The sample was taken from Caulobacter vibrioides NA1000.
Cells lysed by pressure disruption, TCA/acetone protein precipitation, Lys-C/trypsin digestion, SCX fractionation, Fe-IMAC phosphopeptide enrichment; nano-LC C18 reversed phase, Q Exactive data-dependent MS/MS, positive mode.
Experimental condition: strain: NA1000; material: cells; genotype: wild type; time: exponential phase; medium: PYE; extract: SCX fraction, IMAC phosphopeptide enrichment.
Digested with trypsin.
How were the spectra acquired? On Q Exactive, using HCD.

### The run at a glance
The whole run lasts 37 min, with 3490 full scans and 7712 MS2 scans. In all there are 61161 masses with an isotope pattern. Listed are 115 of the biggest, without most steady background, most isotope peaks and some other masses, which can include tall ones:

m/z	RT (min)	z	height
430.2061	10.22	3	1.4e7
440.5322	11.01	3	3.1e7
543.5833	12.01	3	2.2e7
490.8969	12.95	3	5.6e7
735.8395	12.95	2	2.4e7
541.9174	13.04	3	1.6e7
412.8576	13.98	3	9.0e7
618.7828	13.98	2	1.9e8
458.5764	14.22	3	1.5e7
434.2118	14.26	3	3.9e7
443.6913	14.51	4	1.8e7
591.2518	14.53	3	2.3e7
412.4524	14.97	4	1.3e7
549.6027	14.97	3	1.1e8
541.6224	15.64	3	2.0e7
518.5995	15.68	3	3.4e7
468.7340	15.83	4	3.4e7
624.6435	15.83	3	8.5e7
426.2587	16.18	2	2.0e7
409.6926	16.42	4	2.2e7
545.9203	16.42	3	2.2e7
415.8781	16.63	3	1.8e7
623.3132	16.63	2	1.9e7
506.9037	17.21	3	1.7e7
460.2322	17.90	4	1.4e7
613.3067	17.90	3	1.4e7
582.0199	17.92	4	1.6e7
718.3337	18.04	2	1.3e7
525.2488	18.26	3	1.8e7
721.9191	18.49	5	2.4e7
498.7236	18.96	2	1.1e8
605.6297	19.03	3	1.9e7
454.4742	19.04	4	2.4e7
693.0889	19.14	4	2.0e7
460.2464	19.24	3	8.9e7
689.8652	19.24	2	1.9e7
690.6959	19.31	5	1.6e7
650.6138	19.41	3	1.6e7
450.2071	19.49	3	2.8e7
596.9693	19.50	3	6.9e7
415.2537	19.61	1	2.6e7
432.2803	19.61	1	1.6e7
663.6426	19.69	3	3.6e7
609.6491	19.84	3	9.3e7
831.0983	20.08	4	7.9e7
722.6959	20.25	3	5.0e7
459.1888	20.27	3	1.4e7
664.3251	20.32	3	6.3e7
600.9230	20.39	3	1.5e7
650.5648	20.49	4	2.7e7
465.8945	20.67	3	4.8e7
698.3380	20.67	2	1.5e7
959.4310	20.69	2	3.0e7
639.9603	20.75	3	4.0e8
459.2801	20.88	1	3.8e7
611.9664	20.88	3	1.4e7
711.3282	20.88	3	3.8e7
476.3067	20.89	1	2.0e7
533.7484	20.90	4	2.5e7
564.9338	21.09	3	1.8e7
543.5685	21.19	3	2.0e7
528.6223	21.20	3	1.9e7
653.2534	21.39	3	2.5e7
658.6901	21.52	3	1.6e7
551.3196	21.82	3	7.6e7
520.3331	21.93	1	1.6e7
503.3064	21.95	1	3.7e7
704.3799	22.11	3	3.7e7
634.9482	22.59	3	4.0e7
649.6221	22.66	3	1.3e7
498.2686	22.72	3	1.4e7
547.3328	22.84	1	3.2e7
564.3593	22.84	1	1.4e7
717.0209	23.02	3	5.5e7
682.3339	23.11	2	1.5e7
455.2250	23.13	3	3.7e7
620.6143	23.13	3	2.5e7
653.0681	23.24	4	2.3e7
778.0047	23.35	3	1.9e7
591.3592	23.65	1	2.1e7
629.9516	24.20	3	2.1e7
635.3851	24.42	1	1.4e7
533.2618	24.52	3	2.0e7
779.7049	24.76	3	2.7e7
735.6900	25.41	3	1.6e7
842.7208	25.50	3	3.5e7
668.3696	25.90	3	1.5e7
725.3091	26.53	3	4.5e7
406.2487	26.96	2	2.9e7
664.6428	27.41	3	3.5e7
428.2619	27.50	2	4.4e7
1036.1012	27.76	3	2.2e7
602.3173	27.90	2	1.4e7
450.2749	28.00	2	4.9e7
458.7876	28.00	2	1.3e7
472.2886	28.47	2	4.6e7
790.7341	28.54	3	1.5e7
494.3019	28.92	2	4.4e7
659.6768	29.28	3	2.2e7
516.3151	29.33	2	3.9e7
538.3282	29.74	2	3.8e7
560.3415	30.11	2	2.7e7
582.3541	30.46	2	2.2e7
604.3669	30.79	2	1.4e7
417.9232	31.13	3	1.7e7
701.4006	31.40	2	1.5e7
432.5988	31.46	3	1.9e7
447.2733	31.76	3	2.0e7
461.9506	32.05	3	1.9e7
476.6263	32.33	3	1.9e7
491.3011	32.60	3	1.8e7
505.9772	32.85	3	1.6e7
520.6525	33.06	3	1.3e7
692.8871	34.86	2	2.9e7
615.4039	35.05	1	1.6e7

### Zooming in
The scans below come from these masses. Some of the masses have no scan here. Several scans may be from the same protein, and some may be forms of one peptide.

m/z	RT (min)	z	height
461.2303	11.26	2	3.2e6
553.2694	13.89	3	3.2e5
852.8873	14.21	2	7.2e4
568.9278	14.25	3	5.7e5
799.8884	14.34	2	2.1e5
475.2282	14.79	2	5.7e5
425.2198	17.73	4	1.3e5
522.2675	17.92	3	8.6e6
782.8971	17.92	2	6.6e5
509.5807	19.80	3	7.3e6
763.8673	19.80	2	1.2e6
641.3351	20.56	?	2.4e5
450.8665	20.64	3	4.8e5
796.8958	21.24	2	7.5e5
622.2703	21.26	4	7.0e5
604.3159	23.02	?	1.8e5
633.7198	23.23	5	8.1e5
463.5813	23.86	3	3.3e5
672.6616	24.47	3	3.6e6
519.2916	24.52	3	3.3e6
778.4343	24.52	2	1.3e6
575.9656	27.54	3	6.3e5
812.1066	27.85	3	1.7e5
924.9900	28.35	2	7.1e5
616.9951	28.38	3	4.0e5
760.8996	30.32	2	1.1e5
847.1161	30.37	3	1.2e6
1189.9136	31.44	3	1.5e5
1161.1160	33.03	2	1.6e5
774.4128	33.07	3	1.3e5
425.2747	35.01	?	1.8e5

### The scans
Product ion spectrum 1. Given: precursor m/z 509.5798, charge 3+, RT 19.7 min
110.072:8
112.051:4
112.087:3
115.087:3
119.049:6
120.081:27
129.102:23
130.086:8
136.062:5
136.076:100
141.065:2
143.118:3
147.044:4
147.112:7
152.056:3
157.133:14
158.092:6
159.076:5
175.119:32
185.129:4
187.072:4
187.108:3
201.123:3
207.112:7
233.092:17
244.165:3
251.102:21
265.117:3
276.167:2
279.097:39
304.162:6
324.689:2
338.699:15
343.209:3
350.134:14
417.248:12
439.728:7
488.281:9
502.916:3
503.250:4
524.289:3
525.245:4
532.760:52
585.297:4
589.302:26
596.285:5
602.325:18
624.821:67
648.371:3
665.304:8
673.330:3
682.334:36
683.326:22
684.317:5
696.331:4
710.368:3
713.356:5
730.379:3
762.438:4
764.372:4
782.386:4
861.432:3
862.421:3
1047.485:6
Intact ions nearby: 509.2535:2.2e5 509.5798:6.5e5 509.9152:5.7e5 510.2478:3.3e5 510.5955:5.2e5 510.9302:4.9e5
Annotated peaks:
175.119,y(1)
338.699,y(5)²⁺
439.728,y(7)²⁺
532.760,y(9)²⁺
589.302,y(10)²⁺
624.821,y(11)²⁺
682.334,y(12)²⁺
279.097,b(2)
350.134,b(3)
158.092,y(1)-NH3
1047.485,y(9)-NH3
673.330,y(12)-H2O²⁺
251.102,a(2)
157.133,int(AI-CO)
159.076,int(DA-CO)
185.129,int(AI)
187.072,int(DA)
112.087,Imm-R-NH3
136.076,Imm-Y
Assignment: YDAIGESDRMTLR
Match confidence: high, 99%
Source protein: Methyltransferase (CCNA_02340, A0A0H3CA74)

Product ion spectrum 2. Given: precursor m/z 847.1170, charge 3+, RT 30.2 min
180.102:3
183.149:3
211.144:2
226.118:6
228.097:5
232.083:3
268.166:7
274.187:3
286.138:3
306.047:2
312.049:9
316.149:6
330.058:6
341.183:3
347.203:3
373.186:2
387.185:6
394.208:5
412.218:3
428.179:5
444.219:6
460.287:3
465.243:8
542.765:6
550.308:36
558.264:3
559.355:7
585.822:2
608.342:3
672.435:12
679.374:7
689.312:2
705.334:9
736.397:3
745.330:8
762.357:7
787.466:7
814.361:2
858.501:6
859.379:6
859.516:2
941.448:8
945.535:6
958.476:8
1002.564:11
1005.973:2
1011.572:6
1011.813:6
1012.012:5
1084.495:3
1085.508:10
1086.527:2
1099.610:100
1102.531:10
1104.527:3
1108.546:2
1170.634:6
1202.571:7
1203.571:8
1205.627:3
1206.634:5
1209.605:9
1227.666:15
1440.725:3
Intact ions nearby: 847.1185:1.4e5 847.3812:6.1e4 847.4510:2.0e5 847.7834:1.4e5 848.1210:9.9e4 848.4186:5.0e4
Annotated peaks:
347.203,y(3)
460.287,y(4)
559.355,y(5)
672.435,y(6)
787.466,y(7)
858.501,y(8)
945.535,y(9)
1002.564,y(10)
1099.610,y(11)
550.308,y(11)²⁺
585.822,y(12)²⁺
1227.666,y(13)
226.118,b(2)
373.186,b(3)
444.219,b(4)
558.264,b(5)
705.334,b(6)
762.357,b(7)
958.476,b(9)
1102.531,b(11)
1440.725,b(15)
745.330,b(7)-NH3
941.448,b(9)-NH3
1085.508,b(11)-NH3
183.149,int(PL-CO)
211.144,int(PL)
268.166,int(GPL)
341.183,int(GPVS)
387.185,int(SADI)
428.179,int(PGSAD)
Assignment: PQFANFGPVSGPLGAPGSADIVLTAR
Match confidence: high, 99%
Source protein: Methyltransferase (CCNA_02340, A0A0H3CA74)

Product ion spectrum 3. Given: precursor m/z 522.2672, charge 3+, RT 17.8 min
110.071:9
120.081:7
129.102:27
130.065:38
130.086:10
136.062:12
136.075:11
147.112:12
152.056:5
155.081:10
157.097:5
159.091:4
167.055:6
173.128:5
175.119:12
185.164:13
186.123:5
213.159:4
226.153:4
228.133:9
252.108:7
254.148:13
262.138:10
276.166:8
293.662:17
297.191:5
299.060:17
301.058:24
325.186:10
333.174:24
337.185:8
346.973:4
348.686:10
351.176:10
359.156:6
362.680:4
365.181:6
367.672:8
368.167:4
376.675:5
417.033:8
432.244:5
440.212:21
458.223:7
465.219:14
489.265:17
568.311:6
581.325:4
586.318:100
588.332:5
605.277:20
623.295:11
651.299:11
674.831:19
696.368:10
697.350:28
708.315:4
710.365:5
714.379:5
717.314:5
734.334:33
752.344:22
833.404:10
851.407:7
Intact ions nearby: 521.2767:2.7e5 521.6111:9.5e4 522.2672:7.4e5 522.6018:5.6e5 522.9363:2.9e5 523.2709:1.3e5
Annotated peaks:
147.112,y(1)
262.138,y(2)
333.174,y(3)
432.244,y(4)
489.265,y(5)
586.318,y(6)
293.662,y(6)²⁺
714.379,y(7)
351.176,b(3)
465.219,b(4)
651.299,b(5)
752.344,b(6)
376.675,b(6)²⁺
851.407,b(7)
129.102,y(1)-H2O
130.086,y(1)-NH3
568.311,y(6)-H2O
696.368,y(7)-H2O
697.350,y(7)-NH3
348.686,y(7)-H2O²⁺
734.334,b(6)-H2O
367.672,b(6)-H2O²⁺
833.404,b(7)-H2O
186.123,a(2)
155.081,int(PG)
157.097,int(GV)
228.133,int(VQ)
252.108,int(HN)
254.148,int(PGV)
325.186,int(VQP)
440.212,int(PGVAD)
110.071,Imm-H
159.091,Imm-W
Assignment: NVHNWTVQPGVADK
Match confidence: high, 99%
Source protein: Methyltransferase (CCNA_02340, A0A0H3CA74)

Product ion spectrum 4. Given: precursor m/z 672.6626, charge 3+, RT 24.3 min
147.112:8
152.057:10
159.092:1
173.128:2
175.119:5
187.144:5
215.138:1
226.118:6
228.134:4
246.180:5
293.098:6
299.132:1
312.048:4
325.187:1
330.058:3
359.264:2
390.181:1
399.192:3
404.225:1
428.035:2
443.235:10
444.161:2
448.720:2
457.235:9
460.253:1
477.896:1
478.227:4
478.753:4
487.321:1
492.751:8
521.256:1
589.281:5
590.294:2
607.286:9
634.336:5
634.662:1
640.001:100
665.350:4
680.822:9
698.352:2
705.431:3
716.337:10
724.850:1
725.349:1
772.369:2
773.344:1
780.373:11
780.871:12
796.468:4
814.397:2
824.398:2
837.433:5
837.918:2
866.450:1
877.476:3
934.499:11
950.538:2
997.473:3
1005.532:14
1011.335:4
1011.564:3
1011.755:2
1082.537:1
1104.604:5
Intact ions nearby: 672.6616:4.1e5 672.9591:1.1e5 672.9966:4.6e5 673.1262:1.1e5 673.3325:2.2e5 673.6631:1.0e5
Annotated peaks: no assignments
Assignment: no confident match

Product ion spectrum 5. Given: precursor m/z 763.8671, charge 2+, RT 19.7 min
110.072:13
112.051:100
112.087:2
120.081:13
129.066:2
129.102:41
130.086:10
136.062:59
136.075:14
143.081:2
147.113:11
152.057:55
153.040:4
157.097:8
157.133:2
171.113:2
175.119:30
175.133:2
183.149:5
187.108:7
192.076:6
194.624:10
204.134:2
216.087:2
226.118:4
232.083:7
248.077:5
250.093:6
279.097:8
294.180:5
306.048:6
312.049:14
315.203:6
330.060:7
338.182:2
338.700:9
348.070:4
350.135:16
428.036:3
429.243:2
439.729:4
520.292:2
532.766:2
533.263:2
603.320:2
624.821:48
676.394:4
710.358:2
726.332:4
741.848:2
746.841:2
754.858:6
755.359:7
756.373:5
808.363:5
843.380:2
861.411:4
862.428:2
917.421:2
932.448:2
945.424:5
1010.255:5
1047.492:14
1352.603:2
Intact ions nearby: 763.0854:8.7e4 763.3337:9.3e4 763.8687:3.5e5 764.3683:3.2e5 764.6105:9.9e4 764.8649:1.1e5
The same neutral mass as scan 1, at another charge and at about the same time. Recurring here: scan 1's b(2), b(3), y(1), y(7)²⁺, y(9)²⁺ and y(11)²⁺.
Annotated peaks:
175.119,y(1)
520.292,y(4)
676.394,y(5)
439.729,y(7)²⁺
532.766,y(9)²⁺
624.821,y(11)²⁺
279.097,b(2)
350.135,b(3)
1352.603,b(12)
1047.492,y(9)-NH3
754.858,p-H2O²⁺
755.359,p-NH3²⁺
112.087,Imm-R-NH3
136.075,Imm-Y
533.263,y(9)²⁺ iso1
Assignment: YDAIGESDRMTLR
Match confidence: high, 99%
Source protein: Methyltransferase (CCNA_02340, A0A0H3CA74)

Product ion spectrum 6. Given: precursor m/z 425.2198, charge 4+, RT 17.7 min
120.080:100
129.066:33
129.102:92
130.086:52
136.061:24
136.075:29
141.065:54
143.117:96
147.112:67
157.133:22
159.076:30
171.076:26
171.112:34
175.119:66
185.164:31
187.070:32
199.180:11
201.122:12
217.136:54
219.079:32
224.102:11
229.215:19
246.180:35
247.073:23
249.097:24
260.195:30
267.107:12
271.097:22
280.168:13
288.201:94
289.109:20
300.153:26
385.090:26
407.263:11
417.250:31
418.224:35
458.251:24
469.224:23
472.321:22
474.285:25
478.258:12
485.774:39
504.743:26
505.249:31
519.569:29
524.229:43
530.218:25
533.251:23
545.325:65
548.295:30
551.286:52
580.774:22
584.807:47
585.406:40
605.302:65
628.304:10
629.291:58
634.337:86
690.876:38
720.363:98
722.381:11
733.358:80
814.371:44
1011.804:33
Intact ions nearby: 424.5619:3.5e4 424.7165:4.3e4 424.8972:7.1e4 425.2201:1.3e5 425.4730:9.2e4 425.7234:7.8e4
Annotated peaks:
147.112,y(1)
260.195,y(2)
584.807,y(11)²⁺
634.337,y(12)²⁺
690.876,y(13)²⁺
187.070,b(2)
129.102,y(1)-H2O
130.086,y(1)-NH3
159.076,a(2)
Assignment: ADMIVVDRDGHSAALK
Match confidence: fairly high, 90%
Source protein: 1-acyl-sn-glycerol-3-phosphate acyltransferase (CCNA_02302, A0A0H3CA30)

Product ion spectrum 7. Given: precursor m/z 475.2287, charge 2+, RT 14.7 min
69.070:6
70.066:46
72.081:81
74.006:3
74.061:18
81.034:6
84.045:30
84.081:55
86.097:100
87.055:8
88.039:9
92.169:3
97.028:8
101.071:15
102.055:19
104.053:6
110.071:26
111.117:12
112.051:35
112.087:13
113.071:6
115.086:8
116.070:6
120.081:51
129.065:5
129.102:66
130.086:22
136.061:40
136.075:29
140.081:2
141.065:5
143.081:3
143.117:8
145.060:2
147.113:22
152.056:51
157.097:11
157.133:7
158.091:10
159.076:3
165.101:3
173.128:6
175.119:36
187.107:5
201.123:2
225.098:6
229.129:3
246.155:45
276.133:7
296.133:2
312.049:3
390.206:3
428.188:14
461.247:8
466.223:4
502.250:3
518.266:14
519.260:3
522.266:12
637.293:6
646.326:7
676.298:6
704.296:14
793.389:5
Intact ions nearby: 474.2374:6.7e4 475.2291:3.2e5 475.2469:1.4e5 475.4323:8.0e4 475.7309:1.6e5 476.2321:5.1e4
Annotated peaks:
175.119,y(1)
246.155,y(2)
522.266,y(4)
637.293,y(5)
428.188,b(4)
704.296,b(6)
158.091,y(1)-NH3
229.129,y(2)-NH3
225.098,b(2)-NH3
296.133,b(3)-NH3
466.223,p-H2O²⁺
84.045,Imm-E-H2O
88.039,Imm-D
102.055,Imm-E
112.087,Imm-R-NH3
120.081,Imm-F
Assignment: (fo)-GRADFEAR
Match confidence: medium, 70%
Source protein: Methyltransferase (CCNA_02340, A0A0H3CA74), if the peptide is right

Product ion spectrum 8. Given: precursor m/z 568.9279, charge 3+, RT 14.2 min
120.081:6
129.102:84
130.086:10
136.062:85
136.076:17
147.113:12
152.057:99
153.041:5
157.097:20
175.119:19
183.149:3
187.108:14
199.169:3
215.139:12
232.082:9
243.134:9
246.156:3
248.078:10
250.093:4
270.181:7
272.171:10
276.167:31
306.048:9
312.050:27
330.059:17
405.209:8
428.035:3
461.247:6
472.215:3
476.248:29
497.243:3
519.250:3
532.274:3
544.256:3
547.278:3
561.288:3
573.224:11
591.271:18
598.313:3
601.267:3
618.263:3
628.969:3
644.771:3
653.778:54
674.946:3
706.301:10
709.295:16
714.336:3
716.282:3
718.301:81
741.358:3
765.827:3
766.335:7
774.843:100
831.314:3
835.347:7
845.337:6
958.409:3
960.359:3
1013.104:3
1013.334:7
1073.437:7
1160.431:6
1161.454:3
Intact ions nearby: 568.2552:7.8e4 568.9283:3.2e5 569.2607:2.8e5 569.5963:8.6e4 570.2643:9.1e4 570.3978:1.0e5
Annotated peaks:
175.119,y(1)
276.167,y(2)
405.209,y(3)
476.248,y(4)
591.271,y(5)
706.301,y(6)
835.347,y(7)
618.263,y(10)²⁺
653.778,y(11)²⁺
718.301,y(12)²⁺
774.843,y(13)²⁺
157.097,b(2)
270.181,b(3)
765.827,b(14)²⁺
644.771,y(11)-H2O²⁺
709.295,y(12)-H2O²⁺
766.335,y(13)-NH3²⁺
129.102,a(2)
215.139,int(IE-CO)
243.134,int(IE)
472.215,int(ARED)
Assignment: GVIEAREDEDDAETR
Match confidence: high, 99%
Source protein: YicC-family protein (CCNA_01752, A0A0H3C858)

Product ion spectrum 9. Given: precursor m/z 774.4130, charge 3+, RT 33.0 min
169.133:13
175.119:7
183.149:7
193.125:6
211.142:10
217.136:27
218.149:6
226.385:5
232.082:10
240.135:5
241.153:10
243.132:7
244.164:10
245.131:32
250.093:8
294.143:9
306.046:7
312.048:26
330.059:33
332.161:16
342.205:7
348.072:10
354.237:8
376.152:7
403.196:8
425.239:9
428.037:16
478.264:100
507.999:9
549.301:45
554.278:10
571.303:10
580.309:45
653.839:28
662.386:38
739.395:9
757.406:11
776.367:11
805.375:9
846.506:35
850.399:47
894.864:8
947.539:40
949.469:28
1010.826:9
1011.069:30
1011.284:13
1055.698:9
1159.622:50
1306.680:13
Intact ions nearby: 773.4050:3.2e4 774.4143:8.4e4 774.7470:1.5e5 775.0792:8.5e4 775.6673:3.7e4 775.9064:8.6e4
Annotated peaks:
218.149,y(2)
478.264,y(4)
549.301,y(5)
662.386,y(6)
846.506,y(8)
947.539,y(9)
571.303,b(5)
757.406,b(7)
425.239,b(4)-NH3
554.278,b(5)-NH3
739.395,b(7)-H2O
332.161,int(APY)
403.196,int(APYA)
Assignment: QTVIEVSPGGGYWTAILAPYAK
Match confidence: fairly high, 90%
Source protein: Methyltransferase (CCNA_02340, A0A0H3CA74)

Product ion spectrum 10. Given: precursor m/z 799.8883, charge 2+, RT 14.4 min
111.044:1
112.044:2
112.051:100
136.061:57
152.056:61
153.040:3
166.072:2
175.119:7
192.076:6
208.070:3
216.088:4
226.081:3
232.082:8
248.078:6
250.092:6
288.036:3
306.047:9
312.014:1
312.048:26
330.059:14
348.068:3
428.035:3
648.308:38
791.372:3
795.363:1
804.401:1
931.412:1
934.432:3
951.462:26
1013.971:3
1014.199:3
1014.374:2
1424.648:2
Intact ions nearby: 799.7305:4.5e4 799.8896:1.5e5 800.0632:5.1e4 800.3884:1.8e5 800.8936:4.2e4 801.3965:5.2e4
Annotated peaks:
175.119,y(1)
648.308,y(5)
951.462,b(10)
1424.648,b(14)
934.432,b(10)-NH3
791.372,p-NH3²⁺
Assignment: RTAPGGQPADPNFDR
Match confidence: low, 60%
Source protein: Methyltransferase (CCNA_02340, A0A0H3CA74), if the peptide is right

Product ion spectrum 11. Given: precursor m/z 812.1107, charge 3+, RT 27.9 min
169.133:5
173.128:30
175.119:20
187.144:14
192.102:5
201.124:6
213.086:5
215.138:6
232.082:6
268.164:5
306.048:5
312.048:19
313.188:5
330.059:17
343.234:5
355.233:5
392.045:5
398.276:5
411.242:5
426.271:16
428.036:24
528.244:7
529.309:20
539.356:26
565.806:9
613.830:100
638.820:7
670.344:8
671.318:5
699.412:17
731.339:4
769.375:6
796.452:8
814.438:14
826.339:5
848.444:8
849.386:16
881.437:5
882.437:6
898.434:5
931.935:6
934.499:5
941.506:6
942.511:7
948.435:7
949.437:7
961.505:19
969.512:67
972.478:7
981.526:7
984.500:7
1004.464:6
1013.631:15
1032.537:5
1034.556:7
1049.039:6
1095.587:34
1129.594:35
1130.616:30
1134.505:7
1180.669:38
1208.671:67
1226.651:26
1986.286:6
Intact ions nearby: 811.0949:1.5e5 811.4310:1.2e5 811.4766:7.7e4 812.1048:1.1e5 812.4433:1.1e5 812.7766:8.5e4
Annotated peaks:
175.119,y(1)
529.309,y(5)
699.412,y(7)
814.438,y(8)
961.505,y(9)
1032.537,y(10)
1129.594,y(11)
1226.651,y(12)
613.830,y(12)²⁺
215.138,b(2)
981.526,b(9)
1095.587,b(10)
1208.671,b(11)
1130.616,b(22)²⁺
187.144,a(2)
1180.669,a(11)
268.164,int(AVP)
528.244,int(PPAFD)
Assignment: TLVDRPLADNLPPAFDAVPTGVR
Match confidence: high, 99%
Source protein: Aminoacyl peptidase (CCNA_02753, A0A0H3C9W9)

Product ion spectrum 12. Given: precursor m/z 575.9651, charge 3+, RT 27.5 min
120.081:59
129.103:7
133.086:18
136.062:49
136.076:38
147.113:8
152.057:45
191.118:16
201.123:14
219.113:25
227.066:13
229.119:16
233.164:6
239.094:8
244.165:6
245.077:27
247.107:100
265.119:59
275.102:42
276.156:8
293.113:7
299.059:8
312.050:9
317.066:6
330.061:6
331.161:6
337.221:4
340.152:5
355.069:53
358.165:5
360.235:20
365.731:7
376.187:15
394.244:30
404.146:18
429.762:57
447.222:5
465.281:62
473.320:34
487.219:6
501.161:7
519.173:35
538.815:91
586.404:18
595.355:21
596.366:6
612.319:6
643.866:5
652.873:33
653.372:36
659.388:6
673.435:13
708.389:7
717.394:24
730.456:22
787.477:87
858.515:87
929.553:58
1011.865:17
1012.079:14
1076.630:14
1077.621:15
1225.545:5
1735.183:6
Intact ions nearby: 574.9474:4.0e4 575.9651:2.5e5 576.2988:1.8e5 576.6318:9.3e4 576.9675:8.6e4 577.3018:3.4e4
Annotated peaks:
147.113,y(1)
360.235,y(3)
473.320,y(4)
586.404,y(5)
673.435,y(6)
337.221,y(6)²⁺
730.456,y(7)
365.731,y(7)²⁺
787.477,y(8)
394.244,y(8)²⁺
858.515,y(9)
429.762,y(9)²⁺
929.553,y(10)
465.281,y(10)²⁺
1076.630,y(11)
538.815,y(11)²⁺
595.355,y(12)²⁺
652.873,y(13)²⁺
717.394,y(14)²⁺
293.113,b(2)
129.103,y(1)-H2O
643.866,y(13)-H2O²⁺
708.389,y(14)-H2O²⁺
275.102,b(2)-H2O
404.146,b(3)-H2O
519.173,b(4)-H2O
265.119,a(2)
191.118,int(FA-CO)
201.123,int(SI)
219.113,int(FA)
227.066,int(ED-H2O)
229.119,int(DL)
245.077,int(ED)
376.187,int(DLF)
447.222,int(DLFA)
120.081,Imm-F
136.076,Imm-Y
653.372,y(13)²⁺ iso1
Assignment: EYEDLFAAGGSILGRK
Match confidence: high, 99%
Source protein: Phosphomannomutase/phosphoglucomutase (CCNA_02347, A0A0H3CAF5)

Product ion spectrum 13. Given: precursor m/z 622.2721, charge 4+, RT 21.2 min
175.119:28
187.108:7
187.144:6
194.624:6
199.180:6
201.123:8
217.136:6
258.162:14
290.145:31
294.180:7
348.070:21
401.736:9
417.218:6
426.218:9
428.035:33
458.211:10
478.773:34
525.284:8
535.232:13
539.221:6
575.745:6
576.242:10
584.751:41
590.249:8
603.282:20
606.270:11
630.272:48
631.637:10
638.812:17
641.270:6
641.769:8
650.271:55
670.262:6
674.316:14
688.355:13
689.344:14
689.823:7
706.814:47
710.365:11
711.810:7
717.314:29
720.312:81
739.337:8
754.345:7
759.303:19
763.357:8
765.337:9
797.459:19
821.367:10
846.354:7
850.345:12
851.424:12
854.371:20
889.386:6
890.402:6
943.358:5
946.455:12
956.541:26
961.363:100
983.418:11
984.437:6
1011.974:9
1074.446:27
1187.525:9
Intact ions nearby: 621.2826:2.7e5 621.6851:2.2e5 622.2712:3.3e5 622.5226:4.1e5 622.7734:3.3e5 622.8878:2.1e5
Annotated peaks:
175.119,y(1)
290.145,y(2)
717.314,y(6)
854.371,y(7)
983.418,y(8)
584.751,y(10)²⁺
650.271,y(11)²⁺
706.814,y(12)²⁺
763.357,y(13)²⁺
458.211,b(3)
759.303,b(6)
961.363,b(8)
1074.446,b(9)
1187.525,b(10)
575.745,y(10)-H2O²⁺
576.242,y(10)-NH3²⁺
641.270,y(11)-H2O²⁺
754.345,y(13)-H2O²⁺
943.358,b(8)-H2O
641.769,y(11)-H2O²⁺ iso1
Assignment: RWDGDESDILMGQEHSPQDDR
Match confidence: high, 99%
Source protein: Glycosyltransferase family 99 protein WbsX (CCNA_00669, A0A0H3C4C1)

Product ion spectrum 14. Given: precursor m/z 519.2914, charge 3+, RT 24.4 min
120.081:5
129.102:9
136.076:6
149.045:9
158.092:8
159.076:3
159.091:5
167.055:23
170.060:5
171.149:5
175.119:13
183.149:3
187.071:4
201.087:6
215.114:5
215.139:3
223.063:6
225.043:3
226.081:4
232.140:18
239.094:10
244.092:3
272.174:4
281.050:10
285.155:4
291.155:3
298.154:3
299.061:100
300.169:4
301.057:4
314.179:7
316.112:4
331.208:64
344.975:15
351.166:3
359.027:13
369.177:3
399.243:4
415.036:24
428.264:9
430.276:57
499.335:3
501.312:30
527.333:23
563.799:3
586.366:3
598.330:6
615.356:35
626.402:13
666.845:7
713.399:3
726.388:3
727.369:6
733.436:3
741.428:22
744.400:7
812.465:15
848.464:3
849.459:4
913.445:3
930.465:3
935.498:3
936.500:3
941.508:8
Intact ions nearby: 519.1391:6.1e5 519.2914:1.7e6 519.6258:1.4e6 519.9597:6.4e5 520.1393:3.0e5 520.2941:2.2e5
Annotated peaks:
175.119,y(1)
232.140,y(2)
331.208,y(3)
430.276,y(4)
501.312,y(5)
615.356,y(6)
744.400,y(7)
930.465,y(9)
158.092,b(2)²⁺
428.264,b(3)
527.333,b(4)
626.402,b(5)
741.428,b(6)
812.465,b(7)
941.508,b(8)
563.799,b(10)²⁺
215.114,y(2)-NH3
314.179,y(3)-NH3
598.330,y(6)-NH3
726.388,y(7)-H2O
727.369,y(7)-NH3
298.154,b(2)-NH3
499.335,a(4)
159.076,int(DA-CO)
187.071,int(DA)
201.087,int(AE)
226.081,int(EN-H2O)
244.092,int(EN)
272.174,int(WI-CO)
285.155,int(NAV)
300.169,int(WI)
316.112,int(DAE)
159.091,Imm-W
Assignment: KWIVVDAENAVVGR
Match confidence: high, 99%
Source protein: Large ribosomal subunit protein uL13 (rplM, A0A0H3C7X8)

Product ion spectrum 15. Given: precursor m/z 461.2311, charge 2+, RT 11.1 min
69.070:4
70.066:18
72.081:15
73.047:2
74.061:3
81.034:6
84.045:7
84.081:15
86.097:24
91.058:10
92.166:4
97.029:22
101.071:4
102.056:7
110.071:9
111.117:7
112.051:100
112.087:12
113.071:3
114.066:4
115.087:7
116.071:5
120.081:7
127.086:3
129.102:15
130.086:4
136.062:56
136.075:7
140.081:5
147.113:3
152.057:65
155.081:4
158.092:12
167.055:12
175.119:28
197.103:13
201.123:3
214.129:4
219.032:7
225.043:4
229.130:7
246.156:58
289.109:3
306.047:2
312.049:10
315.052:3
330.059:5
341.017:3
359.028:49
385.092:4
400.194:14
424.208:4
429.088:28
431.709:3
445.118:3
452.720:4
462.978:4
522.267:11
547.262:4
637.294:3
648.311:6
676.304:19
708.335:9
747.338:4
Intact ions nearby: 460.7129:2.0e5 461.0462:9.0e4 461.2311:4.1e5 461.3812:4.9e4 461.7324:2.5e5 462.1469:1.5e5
Annotated peaks:
175.119,y(1)
246.156,y(2)
522.267,y(4)
637.294,y(5)
708.335,y(6)
214.129,b(2)
400.194,b(4)
547.262,b(5)
676.304,b(6)
747.338,b(7)
158.092,y(1)-NH3
229.130,y(2)-NH3
424.208,y(7)-NH3²⁺
197.103,b(2)-NH3
648.311,a(6)
452.720,p-NH3²⁺
84.045,Imm-E-H2O
102.056,Imm-E
112.087,Imm-R-NH3
120.081,Imm-F
Assignment: GRADFEAR
Match confidence: high, 99%
Source protein: Methyltransferase (CCNA_02340, A0A0H3CA74)

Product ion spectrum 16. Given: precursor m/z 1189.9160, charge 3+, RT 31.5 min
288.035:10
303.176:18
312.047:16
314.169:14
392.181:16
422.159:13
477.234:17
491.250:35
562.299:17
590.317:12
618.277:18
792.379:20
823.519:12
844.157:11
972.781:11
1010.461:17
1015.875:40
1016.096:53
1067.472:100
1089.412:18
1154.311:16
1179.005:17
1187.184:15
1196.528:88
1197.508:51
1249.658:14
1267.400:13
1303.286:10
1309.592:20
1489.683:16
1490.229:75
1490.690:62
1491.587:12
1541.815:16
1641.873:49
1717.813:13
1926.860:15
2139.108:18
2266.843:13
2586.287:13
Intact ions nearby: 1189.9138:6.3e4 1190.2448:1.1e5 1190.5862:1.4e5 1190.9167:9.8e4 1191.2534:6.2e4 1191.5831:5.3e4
Annotated peaks:
303.176,y(3)
562.299,y(6)
792.379,y(8)
1010.461,y(9)
1067.472,y(10)
1196.528,y(11)
1309.592,y(12)
1926.860,y(17)
1489.683,y(28)²⁺
314.169,b(3)
477.234,b(4)
590.317,b(5)
1641.873,b(16)
392.181,int(DYL)
491.250,int(VDYL)
618.277,int(PVYEE)
Assignment: VVDYLPAGLRDQAAATPVYEEIEGW(diox)TESTAGAR
Match confidence: low, 40%
Source protein: Adenylosuccinate synthetase (purA, B8H3C9), if the peptide is right

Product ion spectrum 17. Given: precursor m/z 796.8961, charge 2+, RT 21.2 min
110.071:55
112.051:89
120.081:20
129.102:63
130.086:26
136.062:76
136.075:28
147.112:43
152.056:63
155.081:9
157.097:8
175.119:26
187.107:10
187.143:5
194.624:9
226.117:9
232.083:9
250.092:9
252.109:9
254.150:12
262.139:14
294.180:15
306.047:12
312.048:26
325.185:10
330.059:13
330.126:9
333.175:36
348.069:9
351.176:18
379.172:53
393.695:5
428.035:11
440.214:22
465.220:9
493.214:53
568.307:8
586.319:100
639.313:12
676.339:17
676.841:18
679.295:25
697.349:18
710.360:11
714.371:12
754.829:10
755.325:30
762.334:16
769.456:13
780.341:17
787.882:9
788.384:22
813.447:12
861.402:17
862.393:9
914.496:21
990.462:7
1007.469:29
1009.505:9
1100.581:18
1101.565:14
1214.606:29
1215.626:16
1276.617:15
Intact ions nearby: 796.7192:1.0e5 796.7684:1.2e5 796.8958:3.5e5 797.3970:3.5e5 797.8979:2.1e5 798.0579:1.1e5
Against scan 3, the neutral mass is about 28.00 Da heavier. Shared peaks include scan 3's y(1), y(2), y(3), y(6) and y(7). Moved by the same mass: that scan's b(3) to 379.172, b(4) to 493.214, b(5) to 679.295, b(6) to 780.341.
Annotated peaks:
147.112,y(1)
262.139,y(2)
333.175,y(3)
586.319,y(6)
714.371,y(7)
813.447,y(8)
914.496,y(9)
1100.581,y(10)
1214.606,y(11)
676.339,y(12)²⁺
379.172,b(3)
493.214,b(4)
679.295,b(5)
780.341,b(6)
440.214,b(7)²⁺
1007.469,b(8)
129.102,y(1)-H2O
130.086,y(1)-NH3
568.307,y(6)-H2O
697.349,y(7)-NH3
762.334,b(6)-H2O
861.402,b(7)-H2O
862.393,b(7)-NH3
351.176,a(3)
465.220,a(4)
787.882,p-H2O²⁺
788.384,p-NH3²⁺
155.081,int(PG)
157.097,int(GV)
226.117,int(QP)
252.109,int(HN)
254.150,int(PGV)
325.185,int(VQP)
110.071,Imm-H
676.841,y(12)²⁺ iso1
Assignment: (fo)-NVHNWTVQPGVADK
Match confidence: fairly high, 85%
Source protein: Methyltransferase (CCNA_02340, A0A0H3CA74)

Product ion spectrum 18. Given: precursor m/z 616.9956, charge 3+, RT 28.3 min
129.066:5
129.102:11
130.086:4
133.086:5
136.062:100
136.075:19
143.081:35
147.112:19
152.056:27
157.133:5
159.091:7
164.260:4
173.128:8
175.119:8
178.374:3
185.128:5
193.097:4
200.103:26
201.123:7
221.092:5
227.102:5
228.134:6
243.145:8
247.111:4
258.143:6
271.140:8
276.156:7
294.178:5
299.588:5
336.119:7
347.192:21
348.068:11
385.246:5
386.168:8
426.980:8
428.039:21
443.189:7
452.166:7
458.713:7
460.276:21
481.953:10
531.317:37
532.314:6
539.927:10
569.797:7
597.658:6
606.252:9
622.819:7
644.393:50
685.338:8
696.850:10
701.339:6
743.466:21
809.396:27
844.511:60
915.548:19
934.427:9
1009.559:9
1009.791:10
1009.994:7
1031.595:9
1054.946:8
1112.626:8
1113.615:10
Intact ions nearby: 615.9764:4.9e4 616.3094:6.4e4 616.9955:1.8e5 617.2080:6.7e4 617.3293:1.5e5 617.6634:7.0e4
Annotated peaks:
147.112,y(1)
276.156,y(2)
347.192,y(3)
460.276,y(4)
531.317,y(5)
644.393,y(6)
743.466,y(7)
844.511,y(8)
915.548,y(9)
143.081,b(2)
200.103,b(3)
271.140,b(4)
386.168,b(5)
443.189,b(6)
606.252,b(7)
934.427,b(10)
129.102,y(1)-H2O
130.086,y(1)-NH3
258.143,y(2)-H2O
1112.626,y(11)-H2O
1113.615,y(11)-NH3
243.145,a(4)
129.066,int(AG)
157.133,int(IA-CO)
173.128,int(TV-CO)
185.128,int(IA)
193.097,int(GY-CO)
201.123,int(TV)
221.092,int(GY)
228.134,int(LN)
336.119,int(DGY)
385.246,int(ATVI)
136.075,Imm-Y
Assignment: AAGADGYLNTATVIAIAEK
Match confidence: high, 99%
Source protein: Methyltransferase (CCNA_02340, A0A0H3CA74)

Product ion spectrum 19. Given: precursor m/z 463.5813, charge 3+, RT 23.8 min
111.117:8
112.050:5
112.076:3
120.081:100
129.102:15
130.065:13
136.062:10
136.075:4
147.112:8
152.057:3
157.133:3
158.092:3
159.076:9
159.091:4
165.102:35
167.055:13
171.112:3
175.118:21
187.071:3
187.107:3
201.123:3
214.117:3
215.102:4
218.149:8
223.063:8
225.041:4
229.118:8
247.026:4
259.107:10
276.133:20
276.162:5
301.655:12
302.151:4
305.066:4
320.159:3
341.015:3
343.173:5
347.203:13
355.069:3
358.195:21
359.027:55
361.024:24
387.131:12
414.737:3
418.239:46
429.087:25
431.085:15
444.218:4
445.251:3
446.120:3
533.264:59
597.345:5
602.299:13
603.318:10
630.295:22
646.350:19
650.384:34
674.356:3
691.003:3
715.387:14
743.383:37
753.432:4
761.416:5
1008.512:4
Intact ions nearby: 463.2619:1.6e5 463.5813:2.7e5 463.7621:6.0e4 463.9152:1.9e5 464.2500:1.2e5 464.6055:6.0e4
Annotated peaks:
175.118,y(1)
276.162,y(2)
347.203,y(3)
418.239,y(4)
533.264,y(5)
646.350,y(6)
187.071,b(2)
343.173,b(3)
444.218,b(4)
630.295,b(5)
743.383,b(6)
158.092,y(1)-NH3
165.102,y(3)-H2O²⁺
159.076,a(2)
602.299,a(5)
715.387,a(6)
159.091,Imm-W
Assignment: ADRTWLLDAATR
Match confidence: high, 99%
Source protein: Glycosyl hydrolase (CCNA_02102, A0A0H3C8Z0)

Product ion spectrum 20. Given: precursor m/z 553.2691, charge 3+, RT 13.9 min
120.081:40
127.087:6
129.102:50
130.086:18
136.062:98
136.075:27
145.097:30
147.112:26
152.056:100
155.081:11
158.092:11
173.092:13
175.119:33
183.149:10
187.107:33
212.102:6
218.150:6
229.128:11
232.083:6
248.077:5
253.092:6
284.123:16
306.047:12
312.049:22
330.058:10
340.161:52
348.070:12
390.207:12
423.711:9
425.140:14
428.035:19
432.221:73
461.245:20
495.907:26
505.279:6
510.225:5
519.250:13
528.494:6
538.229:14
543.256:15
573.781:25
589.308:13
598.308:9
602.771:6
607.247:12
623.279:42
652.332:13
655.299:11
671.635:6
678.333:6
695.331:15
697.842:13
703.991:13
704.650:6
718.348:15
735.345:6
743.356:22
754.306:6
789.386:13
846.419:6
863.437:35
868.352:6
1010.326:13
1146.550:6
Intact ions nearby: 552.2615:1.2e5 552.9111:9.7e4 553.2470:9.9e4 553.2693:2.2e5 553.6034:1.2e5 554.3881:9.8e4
Annotated peaks:
147.112,y(1)
652.332,y(5)
863.437,y(7)
432.221,y(7)²⁺
1146.550,y(10)
573.781,y(10)²⁺
743.356,y(14)²⁺
495.907,y(14)³⁺
173.092,b(2)
129.102,y(1)-H2O
130.086,y(1)-NH3
423.711,y(7)-NH3²⁺
155.081,b(2)-H2O
145.097,a(2)
212.102,int(PGG)
284.123,int(PAD)
340.161,int(PGGQ)
120.081,Imm-F
Assignment: TAPGGQPADPNFDRSK
Match confidence: fairly high, 90%
Source protein: Methyltransferase (CCNA_02340, A0A0H3CA74)

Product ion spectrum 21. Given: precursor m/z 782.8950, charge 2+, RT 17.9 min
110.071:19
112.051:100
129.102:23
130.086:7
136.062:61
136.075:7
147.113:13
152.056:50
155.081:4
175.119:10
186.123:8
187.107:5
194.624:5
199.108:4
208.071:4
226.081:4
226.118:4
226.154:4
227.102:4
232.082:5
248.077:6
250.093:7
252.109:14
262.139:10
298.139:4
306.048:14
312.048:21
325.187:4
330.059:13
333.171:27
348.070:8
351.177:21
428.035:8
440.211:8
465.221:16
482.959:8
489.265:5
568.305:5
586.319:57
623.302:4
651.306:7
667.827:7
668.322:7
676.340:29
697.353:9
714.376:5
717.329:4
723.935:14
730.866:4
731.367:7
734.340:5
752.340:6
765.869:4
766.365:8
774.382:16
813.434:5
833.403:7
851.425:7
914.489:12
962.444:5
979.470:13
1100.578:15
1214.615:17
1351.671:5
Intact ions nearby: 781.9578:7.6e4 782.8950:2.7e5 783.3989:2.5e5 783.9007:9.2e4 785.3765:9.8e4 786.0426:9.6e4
Same neutral mass as scan 3, at another charge and at about the same time. Shared peaks include scan 3's b(3), b(4), b(6), y(1), y(2), y(5), y(6) and y(7).
Annotated peaks:
147.113,y(1)
262.139,y(2)
489.265,y(5)
586.319,y(6)
714.376,y(7)
914.489,y(9)
1100.578,y(10)
1214.615,y(11)
1351.671,y(12)
676.340,y(12)²⁺
351.177,b(3)
465.221,b(4)
752.340,b(6)
979.470,b(8)
129.102,y(1)-H2O
130.086,y(1)-NH3
568.305,y(6)-H2O
697.353,y(7)-NH3
667.827,y(12)-NH3²⁺
734.340,b(6)-H2O
833.403,b(7)-H2O
962.444,b(8)-NH3
186.123,a(2)
774.382,p-NH3²⁺
155.081,int(PG)
226.118,int(QP)
252.109,int(HN)
325.187,int(VQP)
440.211,int(PGVAD)
110.071,Imm-H
Assignment: NVHNWTVQPGVADK
Match confidence: high, 99%
Source protein: Methyltransferase (CCNA_02340, A0A0H3CA74)

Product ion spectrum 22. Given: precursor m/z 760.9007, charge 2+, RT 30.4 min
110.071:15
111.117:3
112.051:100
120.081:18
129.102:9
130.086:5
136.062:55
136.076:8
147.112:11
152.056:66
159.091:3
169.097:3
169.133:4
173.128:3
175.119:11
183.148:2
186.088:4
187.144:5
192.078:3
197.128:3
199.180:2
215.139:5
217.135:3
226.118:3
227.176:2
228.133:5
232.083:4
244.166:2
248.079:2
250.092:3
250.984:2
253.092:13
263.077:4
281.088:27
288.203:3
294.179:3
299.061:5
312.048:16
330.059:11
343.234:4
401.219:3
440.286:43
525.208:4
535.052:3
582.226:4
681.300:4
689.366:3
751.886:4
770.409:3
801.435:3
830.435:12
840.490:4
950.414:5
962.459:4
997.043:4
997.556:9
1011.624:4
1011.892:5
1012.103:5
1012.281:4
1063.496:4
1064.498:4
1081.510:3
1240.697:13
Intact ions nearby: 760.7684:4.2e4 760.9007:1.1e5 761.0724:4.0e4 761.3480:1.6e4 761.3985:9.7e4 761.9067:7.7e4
Annotated peaks:
147.112,y(1)
343.234,y(3)
440.286,y(4)
840.490,y(7)
1240.697,y(11)
281.088,b(2)
525.208,b(4)
582.226,b(5)
681.300,b(6)
1081.510,b(9)
129.102,y(1)-H2O
130.086,y(1)-NH3
263.077,b(2)-H2O
950.414,b(8)-H2O
1063.496,b(9)-H2O
253.092,a(2)
751.886,p-H2O²⁺
294.179,int(PPV)
401.219,int(WTL)
110.071,Imm-H
120.081,Imm-F
159.091,Imm-W
1064.498,b(9)-H2O iso1
Assignment: (fo)-DHPFGVWTLPPVK
Match confidence: low, 60%
Source protein: Methyltransferase (CCNA_02340, A0A0H3CA74), if the peptide is right

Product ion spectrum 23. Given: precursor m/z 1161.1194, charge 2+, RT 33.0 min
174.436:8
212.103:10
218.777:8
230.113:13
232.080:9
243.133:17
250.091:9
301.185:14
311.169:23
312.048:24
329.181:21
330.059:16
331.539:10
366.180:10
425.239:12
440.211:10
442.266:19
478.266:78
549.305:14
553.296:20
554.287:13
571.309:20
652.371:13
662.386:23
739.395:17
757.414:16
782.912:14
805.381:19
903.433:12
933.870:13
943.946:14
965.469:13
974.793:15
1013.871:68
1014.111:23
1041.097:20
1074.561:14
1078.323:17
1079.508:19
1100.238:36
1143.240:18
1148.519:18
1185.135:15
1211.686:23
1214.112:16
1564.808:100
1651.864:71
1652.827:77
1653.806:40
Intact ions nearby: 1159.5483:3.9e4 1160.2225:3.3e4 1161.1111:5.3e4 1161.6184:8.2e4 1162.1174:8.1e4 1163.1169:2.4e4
The same neutral mass as scan 9, in a different charge state and at about the same time. Recurring here: scan 9's b(5), b(7), y(4), y(5) and y(6).
Annotated peaks:
478.266,y(4)
549.305,y(5)
662.386,y(6)
1564.808,y(15)
782.912,y(15)²⁺
1651.864,y(16)
230.113,b(2)
329.181,b(3)
442.266,b(4)
571.309,b(5)
757.414,b(7)
212.103,b(2)-H2O
311.169,b(3)-H2O
425.239,b(4)-NH3
553.296,b(5)-H2O
554.287,b(5)-NH3
652.371,b(6)-H2O
739.395,b(7)-H2O
301.185,a(3)
243.133,int(IE)
Assignment: QTVIEVSPGGGYWTAILAPYAK
Match confidence: fairly high, 90%
Source protein: Methyltransferase (CCNA_02340, A0A0H3CA74)

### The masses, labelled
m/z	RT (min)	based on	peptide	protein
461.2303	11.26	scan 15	GRADFEAR	Methyltransferase (A0A0H3CA74)
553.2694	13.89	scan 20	TAPGGQPADPNFDRSK	Methyltransferase (A0A0H3CA74)
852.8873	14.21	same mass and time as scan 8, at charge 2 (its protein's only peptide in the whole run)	GVIEAREDEDDAETR	YicC-family protein (A0A0H3C858) (rests on one peptide)
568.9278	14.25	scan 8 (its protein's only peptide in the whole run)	GVIEAREDEDDAETR	YicC-family protein (A0A0H3C858) (rests on one peptide)
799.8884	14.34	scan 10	RTAPGGQPADPNFDR (uncertain)	Methyltransferase (A0A0H3CA74), if the peptide is right
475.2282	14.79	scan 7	(fo)-GRADFEAR (uncertain)	Methyltransferase (A0A0H3CA74), if the peptide is right
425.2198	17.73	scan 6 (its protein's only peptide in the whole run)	ADMIVVDRDGHSAALK	1-acyl-sn-glycerol-3-phosphate acyltransferase (A0A0H3CA30) (rests on one peptide)
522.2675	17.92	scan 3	NVHNWTVQPGVADK	Methyltransferase (A0A0H3CA74)
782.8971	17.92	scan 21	NVHNWTVQPGVADK	Methyltransferase (A0A0H3CA74)
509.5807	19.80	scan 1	YDAIGESDRMTLR	Methyltransferase (A0A0H3CA74)
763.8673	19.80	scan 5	YDAIGESDRMTLR	Methyltransferase (A0A0H3CA74)
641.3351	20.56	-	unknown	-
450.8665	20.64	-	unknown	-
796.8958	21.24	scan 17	(fo)-NVHNWTVQPGVADK	Methyltransferase (A0A0H3CA74)
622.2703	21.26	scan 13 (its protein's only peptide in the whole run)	RWDGDESDILMGQEHSPQDDR	Glycosyltransferase family 99 protein WbsX (A0A0H3C4C1) (rests on one peptide)
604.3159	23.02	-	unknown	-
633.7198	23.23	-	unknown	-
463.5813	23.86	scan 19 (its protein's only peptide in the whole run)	ADRTWLLDAATR	Glycosyl hydrolase (A0A0H3C8Z0) (rests on one peptide)
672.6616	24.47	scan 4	unknown	-
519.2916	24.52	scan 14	KWIVVDAENAVVGR	rplM
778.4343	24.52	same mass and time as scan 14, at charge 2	KWIVVDAENAVVGR	rplM
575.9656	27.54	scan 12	EYEDLFAAGGSILGRK	Phosphomannomutase/phosphoglucomutase (A0A0H3CAF5)
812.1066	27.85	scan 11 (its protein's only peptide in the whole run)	TLVDRPLADNLPPAFDAVPTGVR	Aminoacyl peptidase (A0A0H3C9W9) (rests on one peptide)
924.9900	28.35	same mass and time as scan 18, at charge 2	AAGADGYLNTATVIAIAEK	Methyltransferase (A0A0H3CA74)
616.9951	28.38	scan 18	AAGADGYLNTATVIAIAEK	Methyltransferase (A0A0H3CA74)
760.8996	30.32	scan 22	(fo)-DHPFGVWTLPPVK (uncertain)	Methyltransferase (A0A0H3CA74), if the peptide is right
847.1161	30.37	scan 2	PQFANFGPVSGPLGAPGSADIVLTAR	Methyltransferase (A0A0H3CA74)
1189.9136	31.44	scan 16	VVDYLPAGLRDQAAATPVYEEIEGW(diox)TESTAGAR (only a guess)	purA, if the peptide is right
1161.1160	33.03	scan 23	QTVIEVSPGGGYWTAILAPYAK	Methyltransferase (A0A0H3CA74)
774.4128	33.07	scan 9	QTVIEVSPGGGYWTAILAPYAK	Methyltransferase (A0A0H3CA74)
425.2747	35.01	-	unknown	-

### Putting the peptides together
- Scans 1, 2, 3, 5, 9, 15, 17, 18, 20, 21 and 23: 7 peptides of Methyltransferase (CCNA_02340, A0A0H3CA74). These scans cover residues 64-85, 110-117, 127-166, 195-213 and 247-275 of its 280 residues. Scans 7, 10 and 22 may belong here too.